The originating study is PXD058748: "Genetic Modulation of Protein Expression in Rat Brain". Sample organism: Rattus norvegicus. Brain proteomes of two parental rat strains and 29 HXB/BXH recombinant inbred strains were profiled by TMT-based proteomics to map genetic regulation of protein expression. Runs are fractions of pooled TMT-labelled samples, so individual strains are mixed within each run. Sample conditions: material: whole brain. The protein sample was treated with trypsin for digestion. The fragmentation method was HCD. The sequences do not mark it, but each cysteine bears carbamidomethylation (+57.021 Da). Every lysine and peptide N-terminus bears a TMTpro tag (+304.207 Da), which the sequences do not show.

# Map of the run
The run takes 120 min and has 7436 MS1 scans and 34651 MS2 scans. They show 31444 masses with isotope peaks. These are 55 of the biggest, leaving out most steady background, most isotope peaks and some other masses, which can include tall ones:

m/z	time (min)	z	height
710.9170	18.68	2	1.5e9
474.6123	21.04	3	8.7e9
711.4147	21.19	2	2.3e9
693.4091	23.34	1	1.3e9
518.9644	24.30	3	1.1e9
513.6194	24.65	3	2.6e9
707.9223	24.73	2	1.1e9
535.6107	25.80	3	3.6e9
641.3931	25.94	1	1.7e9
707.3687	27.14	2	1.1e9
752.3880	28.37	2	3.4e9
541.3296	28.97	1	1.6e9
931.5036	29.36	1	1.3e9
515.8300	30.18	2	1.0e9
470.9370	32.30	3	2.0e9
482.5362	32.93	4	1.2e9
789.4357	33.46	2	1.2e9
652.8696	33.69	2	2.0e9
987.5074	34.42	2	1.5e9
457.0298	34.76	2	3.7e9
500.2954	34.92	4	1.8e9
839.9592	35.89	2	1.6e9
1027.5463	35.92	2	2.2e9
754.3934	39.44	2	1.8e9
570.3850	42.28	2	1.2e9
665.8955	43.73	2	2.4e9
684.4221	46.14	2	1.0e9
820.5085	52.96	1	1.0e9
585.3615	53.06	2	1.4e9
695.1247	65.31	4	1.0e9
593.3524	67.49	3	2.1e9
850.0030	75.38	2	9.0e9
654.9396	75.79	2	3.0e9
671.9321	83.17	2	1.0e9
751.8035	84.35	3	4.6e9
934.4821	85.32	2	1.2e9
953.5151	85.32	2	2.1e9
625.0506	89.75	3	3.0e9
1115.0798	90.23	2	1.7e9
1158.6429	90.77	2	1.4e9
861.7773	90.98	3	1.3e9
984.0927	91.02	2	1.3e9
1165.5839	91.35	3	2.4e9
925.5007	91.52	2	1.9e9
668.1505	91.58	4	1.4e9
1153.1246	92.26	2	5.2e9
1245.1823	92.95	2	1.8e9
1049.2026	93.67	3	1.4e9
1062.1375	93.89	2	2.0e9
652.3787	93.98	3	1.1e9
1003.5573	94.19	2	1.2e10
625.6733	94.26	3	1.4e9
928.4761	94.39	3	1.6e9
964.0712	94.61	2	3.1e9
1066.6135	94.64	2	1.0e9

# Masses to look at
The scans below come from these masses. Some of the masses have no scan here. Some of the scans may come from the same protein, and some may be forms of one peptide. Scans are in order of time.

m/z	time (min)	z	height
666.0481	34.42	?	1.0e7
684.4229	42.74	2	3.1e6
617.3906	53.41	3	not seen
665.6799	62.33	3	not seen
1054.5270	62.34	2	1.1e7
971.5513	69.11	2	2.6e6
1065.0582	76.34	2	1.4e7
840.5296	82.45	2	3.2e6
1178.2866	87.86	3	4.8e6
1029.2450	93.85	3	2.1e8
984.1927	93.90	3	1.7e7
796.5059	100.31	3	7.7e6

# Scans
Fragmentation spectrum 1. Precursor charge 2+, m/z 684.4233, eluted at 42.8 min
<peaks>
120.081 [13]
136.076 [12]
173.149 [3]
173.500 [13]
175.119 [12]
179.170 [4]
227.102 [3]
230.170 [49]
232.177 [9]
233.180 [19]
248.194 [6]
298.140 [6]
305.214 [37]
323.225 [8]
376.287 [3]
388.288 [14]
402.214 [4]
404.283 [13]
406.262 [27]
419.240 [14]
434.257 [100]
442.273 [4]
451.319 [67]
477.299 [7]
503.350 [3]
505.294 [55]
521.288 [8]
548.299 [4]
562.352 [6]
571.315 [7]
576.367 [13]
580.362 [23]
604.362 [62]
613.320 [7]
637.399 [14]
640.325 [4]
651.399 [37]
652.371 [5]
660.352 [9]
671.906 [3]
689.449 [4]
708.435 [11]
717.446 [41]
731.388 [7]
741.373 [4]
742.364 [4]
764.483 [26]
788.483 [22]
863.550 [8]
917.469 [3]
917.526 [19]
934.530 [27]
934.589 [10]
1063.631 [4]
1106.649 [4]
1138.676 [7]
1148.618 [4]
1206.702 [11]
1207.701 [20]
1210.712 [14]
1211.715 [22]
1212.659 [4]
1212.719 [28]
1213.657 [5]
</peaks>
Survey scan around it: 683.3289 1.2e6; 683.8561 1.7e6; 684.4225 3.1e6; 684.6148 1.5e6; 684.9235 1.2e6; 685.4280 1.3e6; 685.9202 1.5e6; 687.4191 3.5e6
Ions assigned: b1+ (434.257) | y1+ (451.319) | b3+ (604.362) | b2+ (505.294) | b4+ (717.446) | whole tag (305.214) | y3+ (651.399) | a1+ (406.262) | y4+ (764.483) | y2+ (580.362) | b5+ (788.483) | b6+ (917.526) | a3+ (576.367) | y6+ (934.589) | y5+ (863.550) | a2+ (477.299) | y2-H2O+ (562.352) | a4+ (689.449)
Match: EAVLAEK
Reliability: 99%
Alternative assignments: -
Protein: Pre-rRNA-processing protein TSR1 homolog (Tsr1, D3ZEM8)

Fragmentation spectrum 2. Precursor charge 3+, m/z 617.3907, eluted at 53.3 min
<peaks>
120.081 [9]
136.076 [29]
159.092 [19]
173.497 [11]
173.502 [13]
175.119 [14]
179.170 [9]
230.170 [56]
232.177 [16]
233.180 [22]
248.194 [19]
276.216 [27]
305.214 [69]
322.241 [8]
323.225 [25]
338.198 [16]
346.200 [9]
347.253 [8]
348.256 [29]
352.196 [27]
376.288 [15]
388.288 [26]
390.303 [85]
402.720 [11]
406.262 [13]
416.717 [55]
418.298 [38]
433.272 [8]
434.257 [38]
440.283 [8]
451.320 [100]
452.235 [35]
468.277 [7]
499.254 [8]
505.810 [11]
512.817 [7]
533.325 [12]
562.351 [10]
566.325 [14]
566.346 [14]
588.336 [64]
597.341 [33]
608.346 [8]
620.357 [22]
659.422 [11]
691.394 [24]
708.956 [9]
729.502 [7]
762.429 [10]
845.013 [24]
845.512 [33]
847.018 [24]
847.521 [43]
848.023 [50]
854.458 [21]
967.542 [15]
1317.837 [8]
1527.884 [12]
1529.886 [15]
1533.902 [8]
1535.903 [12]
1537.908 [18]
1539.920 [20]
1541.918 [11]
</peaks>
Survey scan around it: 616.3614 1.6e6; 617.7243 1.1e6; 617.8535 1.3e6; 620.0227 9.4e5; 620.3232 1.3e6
Ions assigned: y1+ (451.320) | whole tag (305.214) | b1+ (434.257) | Y immonium (136.076) | b4+ (691.394) | b3+ (620.357) | b5+ (854.458) | b6+ (967.542) | a1+ (406.262) | b2+ (533.325) | y6++ (659.422) | y7++ (708.956) | y6+ (1317.837)
Match: EVSAYIKK
Reliability: 99%
Alternative assignments: -
Protein: Elongation factor 1-alpha 2 (Eef1a2, P62632)

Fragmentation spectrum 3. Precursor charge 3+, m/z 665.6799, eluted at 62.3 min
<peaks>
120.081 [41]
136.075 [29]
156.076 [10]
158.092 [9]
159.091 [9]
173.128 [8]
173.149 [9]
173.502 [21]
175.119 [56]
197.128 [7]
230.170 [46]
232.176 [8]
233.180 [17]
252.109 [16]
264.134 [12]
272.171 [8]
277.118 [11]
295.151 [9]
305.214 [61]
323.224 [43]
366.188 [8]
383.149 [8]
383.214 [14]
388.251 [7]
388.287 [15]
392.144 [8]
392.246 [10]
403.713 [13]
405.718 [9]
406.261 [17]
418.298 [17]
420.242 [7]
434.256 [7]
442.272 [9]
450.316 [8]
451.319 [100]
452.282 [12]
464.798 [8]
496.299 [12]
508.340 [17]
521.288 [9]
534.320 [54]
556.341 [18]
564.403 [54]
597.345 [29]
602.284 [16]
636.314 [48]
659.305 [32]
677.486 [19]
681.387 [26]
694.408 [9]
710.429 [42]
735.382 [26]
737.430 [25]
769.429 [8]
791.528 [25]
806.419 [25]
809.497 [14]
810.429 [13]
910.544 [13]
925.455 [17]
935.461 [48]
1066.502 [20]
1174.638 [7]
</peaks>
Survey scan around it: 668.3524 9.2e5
Ions assigned: whole tag (305.214) | y1+ (175.119) | b2+ (534.320) | y6+ (710.429) | F immonium (120.081) | y5+ (597.345) | b3+ (681.387) | b1+ (406.261) | b5+ (925.455) | y3+ (383.214) | y7+ (809.497) | b4+ (810.429) | y8+ (910.544) | y4+ (496.299) | y1-NH3+ (158.092) | y2-NH3+ (295.151) | y3-NH3+ (366.188) | FED internal (392.144)
Match: TQFEDCTVLTIAHR
Reliability: 99%
Alternative assignments: -
Protein: ATP-binding cassette sub-family C member 3 (Abcc3, O88563)

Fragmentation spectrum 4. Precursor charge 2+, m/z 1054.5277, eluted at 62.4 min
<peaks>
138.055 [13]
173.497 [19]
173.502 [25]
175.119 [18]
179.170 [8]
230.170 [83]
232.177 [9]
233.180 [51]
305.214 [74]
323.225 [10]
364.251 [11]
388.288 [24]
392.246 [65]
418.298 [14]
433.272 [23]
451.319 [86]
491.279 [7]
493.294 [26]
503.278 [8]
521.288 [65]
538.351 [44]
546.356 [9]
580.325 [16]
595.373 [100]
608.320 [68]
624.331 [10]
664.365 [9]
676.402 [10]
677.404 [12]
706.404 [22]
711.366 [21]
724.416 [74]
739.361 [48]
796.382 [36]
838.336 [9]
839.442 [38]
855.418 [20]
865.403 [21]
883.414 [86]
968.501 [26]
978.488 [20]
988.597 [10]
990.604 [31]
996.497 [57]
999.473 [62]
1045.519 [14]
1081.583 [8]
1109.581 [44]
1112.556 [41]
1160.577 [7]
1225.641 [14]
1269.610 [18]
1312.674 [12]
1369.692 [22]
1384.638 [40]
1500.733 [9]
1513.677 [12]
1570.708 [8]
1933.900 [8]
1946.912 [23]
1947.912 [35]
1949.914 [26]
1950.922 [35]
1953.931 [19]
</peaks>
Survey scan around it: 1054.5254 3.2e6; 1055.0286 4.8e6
Ions assigned: y3+ (595.373) | y1+ (451.319) | b6+ (883.414) | whole tag (305.214) | y4+ (724.416) | b3+ (608.320) | b1+ (392.246) | b2+ (521.288) | y6+ (999.473) | b7+ (996.497) | b4+ (739.361) | b8+ (1109.581) | y2+ (538.351) | y7+ (1112.556) | b10+ (1384.638) | y5+ (839.442) | b5+ (796.382) | a7+ (968.501) | a2+ (493.294) | y10+ (1369.692) | y4-H2O+ (706.404) | a4+ (711.366) | b6-H2O+ (865.403) | a6+ (855.418) | b7-H2O+ (978.488) | b9+ (1269.610) | a3+ (580.325) | y8+ (1225.641) | precursor-H2O++ (1045.519) | y9+ (1312.674) | b11+ (1513.677) | a1+ (364.251) | y11+ (1500.733) | b2-H2O+ (503.278) | b12+ (1570.708) | a8+ (1081.583)
Match: SESMGSLLCDEGSK
Reliability: 99%
Alternative assignments: -
Protein: Sorbin and SH3 domain-containing protein 2 (Sorbs2, O35413)

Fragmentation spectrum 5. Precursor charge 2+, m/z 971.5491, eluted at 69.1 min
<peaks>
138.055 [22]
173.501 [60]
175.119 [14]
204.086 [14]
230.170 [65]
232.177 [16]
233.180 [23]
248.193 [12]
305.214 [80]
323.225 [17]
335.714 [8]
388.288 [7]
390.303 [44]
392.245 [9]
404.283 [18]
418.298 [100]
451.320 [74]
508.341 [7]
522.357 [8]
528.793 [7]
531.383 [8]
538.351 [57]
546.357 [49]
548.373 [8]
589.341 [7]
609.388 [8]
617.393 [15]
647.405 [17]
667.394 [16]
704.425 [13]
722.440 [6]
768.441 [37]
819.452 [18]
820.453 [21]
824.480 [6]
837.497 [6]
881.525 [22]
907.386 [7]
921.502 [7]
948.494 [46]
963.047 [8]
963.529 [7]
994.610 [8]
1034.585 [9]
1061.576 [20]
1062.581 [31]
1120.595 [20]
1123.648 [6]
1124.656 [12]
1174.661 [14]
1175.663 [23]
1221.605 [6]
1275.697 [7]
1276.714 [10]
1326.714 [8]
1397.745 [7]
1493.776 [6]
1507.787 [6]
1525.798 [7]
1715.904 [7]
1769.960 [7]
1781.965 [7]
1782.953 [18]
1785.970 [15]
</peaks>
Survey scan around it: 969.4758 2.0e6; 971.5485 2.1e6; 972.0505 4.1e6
Ions assigned: b1+ (418.298) | whole tag (305.214) | y1+ (451.320) | y2+ (538.351) | b2+ (546.357) | b6+ (948.494) | a1+ (390.303) | y4+ (768.441) | y5+ (881.525) | b7+ (1061.576) | b5+ (819.452) | y3+ (667.394) | b3+ (617.393) | b8+ (1174.661) | b4+ (704.425) | y6+ (994.610) | precursor-NH3++ (963.047) | y11-NH3+ (1507.787) | y7+ (1123.648)
Match: LQASDELLTESK
Reliability: 99%
Alternative assignments: -
Protein: RAD50-interacting protein 1 (Rint1, A0A8I5ZVY6)

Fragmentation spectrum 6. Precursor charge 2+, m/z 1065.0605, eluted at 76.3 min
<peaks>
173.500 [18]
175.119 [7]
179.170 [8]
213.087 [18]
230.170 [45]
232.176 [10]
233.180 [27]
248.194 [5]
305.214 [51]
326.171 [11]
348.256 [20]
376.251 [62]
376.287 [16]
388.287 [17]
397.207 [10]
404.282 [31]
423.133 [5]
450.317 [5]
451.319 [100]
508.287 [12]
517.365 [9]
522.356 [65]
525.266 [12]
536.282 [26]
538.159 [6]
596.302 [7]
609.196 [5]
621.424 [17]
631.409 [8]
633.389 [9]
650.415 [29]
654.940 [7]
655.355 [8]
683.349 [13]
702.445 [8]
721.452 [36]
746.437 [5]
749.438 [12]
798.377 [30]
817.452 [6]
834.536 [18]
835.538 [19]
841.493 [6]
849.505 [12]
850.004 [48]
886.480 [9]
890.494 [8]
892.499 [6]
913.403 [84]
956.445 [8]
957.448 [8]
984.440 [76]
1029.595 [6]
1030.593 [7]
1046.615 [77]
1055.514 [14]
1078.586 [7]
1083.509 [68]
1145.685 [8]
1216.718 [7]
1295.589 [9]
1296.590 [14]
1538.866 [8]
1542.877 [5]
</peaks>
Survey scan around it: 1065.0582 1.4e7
Ions assigned: y1+ (451.319) | b5+ (913.403) | y7+ (1046.615) | b6+ (984.440) | b7+ (1083.509) | y2+ (522.356) | b1+ (376.251) | whole tag (305.214) | y4+ (721.452) | b4+ (798.377) | y3+ (650.415) | b2+ (536.282) | a1+ (348.256) | y5+ iso1 (835.538) | y5+ (834.536) | PD internal (213.087) | a7+ (1055.514) | b9+ iso1 (1296.590) | b3+ (683.349) | a2+ (508.287) | PDIAQ internal (525.266) | PDI internal (326.171) | PDIA internal (397.207) | y3-NH3+ (633.389) | b9+ (1295.589) | a3+ (655.355) | a6+ iso1 (957.448) | a6+ (956.445) | y8+ (1145.685) | y9+ (1216.718) | PDIAQA internal (596.302) | y7-NH3+ iso1 (1030.593) | CFDD internal (538.159) | y7-NH3+ (1029.595) | CFD internal (423.133)
Match: ACFDDAVPDIAQAK
Reliability: 99%
Alternative assignments: -
Protein: Kelch domain containing 4 (Klhdc4, D3ZU48)

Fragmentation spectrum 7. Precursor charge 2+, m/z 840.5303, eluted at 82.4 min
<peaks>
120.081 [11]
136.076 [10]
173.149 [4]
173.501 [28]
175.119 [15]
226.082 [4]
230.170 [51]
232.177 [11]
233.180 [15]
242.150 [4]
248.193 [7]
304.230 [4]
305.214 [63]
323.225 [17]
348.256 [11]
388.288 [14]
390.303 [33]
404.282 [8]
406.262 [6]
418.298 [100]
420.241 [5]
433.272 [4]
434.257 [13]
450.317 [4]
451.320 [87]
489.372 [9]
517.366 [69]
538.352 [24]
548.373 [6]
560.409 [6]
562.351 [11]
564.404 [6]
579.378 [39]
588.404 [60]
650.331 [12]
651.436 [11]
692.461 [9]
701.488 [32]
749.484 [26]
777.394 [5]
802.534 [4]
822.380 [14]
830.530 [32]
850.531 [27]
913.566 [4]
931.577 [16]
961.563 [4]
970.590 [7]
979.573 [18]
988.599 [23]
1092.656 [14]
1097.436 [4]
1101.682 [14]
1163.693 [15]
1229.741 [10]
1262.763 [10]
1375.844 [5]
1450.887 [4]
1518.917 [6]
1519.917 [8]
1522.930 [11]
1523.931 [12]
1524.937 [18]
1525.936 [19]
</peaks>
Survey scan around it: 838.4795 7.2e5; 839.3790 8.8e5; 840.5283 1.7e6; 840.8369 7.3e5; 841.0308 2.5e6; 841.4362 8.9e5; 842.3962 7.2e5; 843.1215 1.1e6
Ions assigned: b1+ (418.298) | y1+ (451.320) | b2+ (517.366) | whole tag (305.214) | b3+ (588.404) | y2+ (579.378) | a1+ (390.303) | b5+ (830.530) | b4+ (701.488) | y5+ (850.531) | y4+ (749.484) | b7+ (988.599) | y6+ (979.573) | b6+ (931.577) | y8+ (1163.693) | b8+ (1101.682) | y7+ (1092.656) | y2-NH3+ (562.351) | y9+ (1262.763) | b9+ (1229.741) | a2+ (489.372) | y3+ (692.461) | b7-H2O+ (970.590) | a3+ (560.409) | IQ internal (242.150) | a5+ (802.534) | b6-H2O+ (913.566) | y6-H2O+ (961.563)
Match: LVALETGIQK
Reliability: 99%
Alternative assignments: -
Protein: Pleckstrin homology-like domain family B member 1 (Phldb1, Q63312)

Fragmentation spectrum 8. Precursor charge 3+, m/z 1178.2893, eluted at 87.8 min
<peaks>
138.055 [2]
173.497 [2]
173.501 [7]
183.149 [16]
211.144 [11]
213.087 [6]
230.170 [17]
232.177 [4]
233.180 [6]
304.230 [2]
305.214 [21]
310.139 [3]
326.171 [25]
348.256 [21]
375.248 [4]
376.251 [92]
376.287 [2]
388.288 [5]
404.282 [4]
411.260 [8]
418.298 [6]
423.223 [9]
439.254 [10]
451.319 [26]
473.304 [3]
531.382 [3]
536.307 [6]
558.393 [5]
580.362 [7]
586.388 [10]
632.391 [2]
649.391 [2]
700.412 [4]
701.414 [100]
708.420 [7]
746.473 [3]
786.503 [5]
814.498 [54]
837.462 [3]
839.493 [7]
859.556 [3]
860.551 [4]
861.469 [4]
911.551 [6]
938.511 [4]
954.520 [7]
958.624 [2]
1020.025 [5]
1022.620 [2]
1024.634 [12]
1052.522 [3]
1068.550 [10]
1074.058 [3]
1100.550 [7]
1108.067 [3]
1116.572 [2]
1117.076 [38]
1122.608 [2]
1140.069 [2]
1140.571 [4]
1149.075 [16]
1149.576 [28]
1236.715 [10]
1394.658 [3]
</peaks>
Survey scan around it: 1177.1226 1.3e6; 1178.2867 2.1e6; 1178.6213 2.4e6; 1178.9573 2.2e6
Ions assigned: b4+ (701.414) | b1+ (376.251) | b5+ (814.498) | y14-CH4SO++ (1117.076) | y14++ iso1 (1149.576) | y1+ (451.319) | PLD internal (326.171) | whole tag (305.214) | a1+ (348.256) | y14++ (1149.075) | PL-CO internal (183.149) | b7+ (1024.634) | PL internal (211.144) | PLDI internal (439.254) | b3+ (586.388) | y13-CH4SO++ (1068.550) | b9+ (1236.715) | PIPD internal (423.223) | PPPKDD internal (954.520) | y2+ (580.362) | PPPKD internal (839.493) | y3+ (708.420) | y13++ (1100.550) | b6+ (911.551) | PLDIP internal (536.307) | PD internal (213.087) | a5+ (786.503) | a3+ (558.393) | y5+ (938.511) | y14-NH3++ (1140.571) | y4+ (837.462) | PDP internal (310.139) | b2+ (473.304) | y9-CH4SO+ (1394.658) | PLDIPI internal (649.391) | y14-H2O++ (1140.069)
Match: APLDIPIPDPPPKDDEM[Oxidation]ETEQEK
Reliability: 99%
Alternative assignments: -
Protein: Proteasome activator complex subunit 2 (Psme2, Q63798)

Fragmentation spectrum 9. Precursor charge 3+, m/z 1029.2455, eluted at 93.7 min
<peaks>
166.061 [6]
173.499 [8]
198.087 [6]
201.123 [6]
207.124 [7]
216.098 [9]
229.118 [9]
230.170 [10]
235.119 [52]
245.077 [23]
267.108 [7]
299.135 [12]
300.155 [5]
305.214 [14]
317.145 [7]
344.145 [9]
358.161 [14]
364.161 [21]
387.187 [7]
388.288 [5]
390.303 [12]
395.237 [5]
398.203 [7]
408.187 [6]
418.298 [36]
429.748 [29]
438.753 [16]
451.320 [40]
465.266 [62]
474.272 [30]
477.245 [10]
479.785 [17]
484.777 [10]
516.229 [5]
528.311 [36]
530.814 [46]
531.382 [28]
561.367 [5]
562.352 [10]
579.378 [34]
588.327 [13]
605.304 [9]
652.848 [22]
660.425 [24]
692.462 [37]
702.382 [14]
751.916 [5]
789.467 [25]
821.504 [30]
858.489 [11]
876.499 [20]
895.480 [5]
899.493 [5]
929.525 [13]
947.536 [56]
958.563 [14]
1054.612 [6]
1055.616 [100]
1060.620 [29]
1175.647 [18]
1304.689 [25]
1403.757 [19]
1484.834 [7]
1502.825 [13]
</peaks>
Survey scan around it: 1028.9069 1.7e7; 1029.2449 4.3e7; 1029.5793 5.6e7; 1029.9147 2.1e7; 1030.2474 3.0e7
Ions assigned: y6+ (1055.616) | b6+ (947.536) | PH internal (235.119) | y1+ (451.320) | y3+ (692.462) | b1+ (418.298) | y6++ (528.311) | y2+ (579.378) | y4+ (821.504) | b7+ (1060.620) | b2+ (531.382) | b9+ (1304.689) | b4+ (789.467) | b3+ (660.425) | DE internal (245.077) | PHE internal (364.161) | b5+ (876.499) | b10+ (1403.757) | b8+ (1175.647) | y5++ (479.785) | y5+ (958.563) | IDE internal (358.161) | whole tag (305.214) | b11+ (1502.825) | b6-H2O+ (929.525) | TNT-H2O internal (299.135) | a1+ (390.303) | b5-H2O+ (858.489) | IPHE internal (477.245) | y2-NH3+ (562.352) | ID internal (229.118) | DEV internal (344.145) | TN internal (216.098) | PHEIQ internal (605.304) | PH-CO internal (207.124) | y10+ (1484.834) | HE internal (267.108) | SAID internal (387.187) | TNT internal (317.145) | TN-H2O internal (198.087) | VT internal (201.123) | AID internal (300.155) | y2-H2O+ (561.367)
Match: LIEESAIDEVVVTNTIPHEIQK
Reliability: 99%
Alternative assignments: -
Protein: Phosphoribosyl pyrophosphate synthase-associated protein 2 (Prpsap2, O08618)

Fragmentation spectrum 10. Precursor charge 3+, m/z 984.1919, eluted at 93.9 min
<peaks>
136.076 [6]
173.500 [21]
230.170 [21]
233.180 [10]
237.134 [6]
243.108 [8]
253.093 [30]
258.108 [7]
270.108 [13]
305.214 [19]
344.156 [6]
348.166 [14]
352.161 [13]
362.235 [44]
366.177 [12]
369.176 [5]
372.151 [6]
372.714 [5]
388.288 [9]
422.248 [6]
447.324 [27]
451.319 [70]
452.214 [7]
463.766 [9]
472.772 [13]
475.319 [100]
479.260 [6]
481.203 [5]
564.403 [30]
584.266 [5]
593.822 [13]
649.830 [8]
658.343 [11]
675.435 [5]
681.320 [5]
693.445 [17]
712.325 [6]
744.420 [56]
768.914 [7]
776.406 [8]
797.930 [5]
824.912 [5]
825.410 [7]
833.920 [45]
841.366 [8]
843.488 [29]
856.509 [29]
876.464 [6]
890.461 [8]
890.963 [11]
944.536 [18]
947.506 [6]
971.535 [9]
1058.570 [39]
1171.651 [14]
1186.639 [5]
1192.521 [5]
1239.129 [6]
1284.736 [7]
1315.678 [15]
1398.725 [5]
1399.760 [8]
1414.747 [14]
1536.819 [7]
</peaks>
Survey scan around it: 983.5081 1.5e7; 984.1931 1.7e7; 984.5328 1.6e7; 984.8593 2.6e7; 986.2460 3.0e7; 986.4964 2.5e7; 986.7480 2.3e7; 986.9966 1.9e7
Ions assigned: b2+ (475.319) | y1+ (451.319) | b5+ (744.420) | b13++ (833.920) | b1+ (362.235) | b8+ (1058.570) | HD internal (253.093) | y2+ (564.403) | b6+ (843.488) | y4+ (856.509) | a2+ (447.324) | whole tag (305.214) | b7+ (944.536) | y3+ (693.445) | b10+ (1315.678) | b11+ (1414.747) | y7+ (1171.651) | EVH-H2O internal (348.166) | PGD internal (270.108) | VHD internal (352.161) | EVH internal (366.177) | b14++ iso1 (890.963) | y5+ (971.535) | b12++ (776.406) | NQ internal (243.108) | y9+ (1399.760) | b14++ (890.461) | b13-NH3++ (825.410) | y8+ (1284.736) | QE internal (258.108) | y10++ (768.914) | y10+ (1536.819) | TNQ internal (344.156) | HDLL internal (479.260) | VH internal (237.134) | Y immonium (136.076) | NQE internal (372.151) | b9+ (1186.639) | b13-H2O++ (824.912) | PGDV internal (369.176) | PGDVTN internal (584.266) | y3-H2O+ (675.435) | EVHD internal (481.203)
Match: GLPGDVTNQEVHDLLSDYELK
Reliability: 99%
Alternative assignments: -
Protein: Ribonucleoprotein PTB-binding 1 (Raver1, Q5XI28)

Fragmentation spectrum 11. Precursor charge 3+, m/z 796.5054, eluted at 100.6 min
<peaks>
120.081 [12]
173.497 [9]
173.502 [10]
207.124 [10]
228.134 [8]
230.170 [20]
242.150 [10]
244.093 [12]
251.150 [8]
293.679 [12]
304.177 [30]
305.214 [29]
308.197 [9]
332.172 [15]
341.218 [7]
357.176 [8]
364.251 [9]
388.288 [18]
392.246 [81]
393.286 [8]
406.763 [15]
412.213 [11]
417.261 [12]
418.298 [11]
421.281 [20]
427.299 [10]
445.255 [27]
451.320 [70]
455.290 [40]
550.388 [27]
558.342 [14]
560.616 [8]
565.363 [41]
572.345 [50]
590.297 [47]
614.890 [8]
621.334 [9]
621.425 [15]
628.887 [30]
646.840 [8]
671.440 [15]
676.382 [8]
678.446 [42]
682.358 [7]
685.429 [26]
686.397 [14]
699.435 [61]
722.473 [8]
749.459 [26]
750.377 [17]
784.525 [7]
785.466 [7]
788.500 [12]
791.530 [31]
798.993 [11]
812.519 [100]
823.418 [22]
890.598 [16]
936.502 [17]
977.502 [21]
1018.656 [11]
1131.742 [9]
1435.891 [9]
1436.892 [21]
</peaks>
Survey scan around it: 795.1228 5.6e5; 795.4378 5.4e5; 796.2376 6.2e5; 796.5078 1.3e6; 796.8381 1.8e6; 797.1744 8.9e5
Ions assigned: b5+ (812.519) | b1+ (392.246) | y1+ (451.320) | b4+ (699.435) | b8++ (572.345) | y3+ (678.446) | y2+ (565.363) | y4+ (791.530) | b9++ (628.887) | whole tag (305.214) | LPPH internal (445.255) | b10++ (685.429) | b11++ (749.459) | PPIL internal (421.281) | y5+ (890.598) | PPH internal (332.172) | a4+ (671.440) | PPHLL internal (558.342) | PPHLLQ internal (686.397) | y11++ (788.500) | b12++ (798.993) | y6+ (1018.656) | LQ internal (242.150) | y7+ (1131.742) | PPI internal (308.197) | a1+ (364.251) | HL internal (251.150) | QV internal (228.134) | LQV internal (341.218) | a5+ (784.525)
Match: SPPILPPHLLQVILNK
Reliability: 99%
Alternative assignments: -
Protein: 5'-AMP-activated protein kinase subunit beta-2 (Prkab2, Q9QZH4)

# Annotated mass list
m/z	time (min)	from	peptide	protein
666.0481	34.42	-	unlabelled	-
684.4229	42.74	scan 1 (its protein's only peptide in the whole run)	EAVLAEK	Tsr1 (rests on one peptide)
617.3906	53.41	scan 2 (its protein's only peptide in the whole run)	EVSAYIKK	Eef1a2 (rests on one peptide)
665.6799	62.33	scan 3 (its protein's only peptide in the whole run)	TQFEDCTVLTIAHR	Abcc3 (rests on one peptide)
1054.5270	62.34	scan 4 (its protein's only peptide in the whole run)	SESMGSLLCDEGSK	Sorbs2 (rests on one peptide)
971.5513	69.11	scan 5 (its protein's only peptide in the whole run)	LQASDELLTESK	Rint1 (rests on one peptide)
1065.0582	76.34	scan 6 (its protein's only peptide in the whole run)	ACFDDAVPDIAQAK	Klhdc4 (rests on one peptide)
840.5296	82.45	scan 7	LVALETGIQK	Phldb1
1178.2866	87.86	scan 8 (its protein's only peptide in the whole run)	APLDIPIPDPPPKDDEM[Oxidation]ETEQEK	Psme2 (rests on one peptide)
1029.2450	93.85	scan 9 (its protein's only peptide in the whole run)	LIEESAIDEVVVTNTIPHEIQK	Prpsap2 (rests on one peptide)
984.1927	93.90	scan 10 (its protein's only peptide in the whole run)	GLPGDVTNQEVHDLLSDYELK	Raver1 (rests on one peptide)
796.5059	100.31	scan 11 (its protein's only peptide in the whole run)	SPPILPPHLLQVILNK	Prkab2 (rests on one peptide)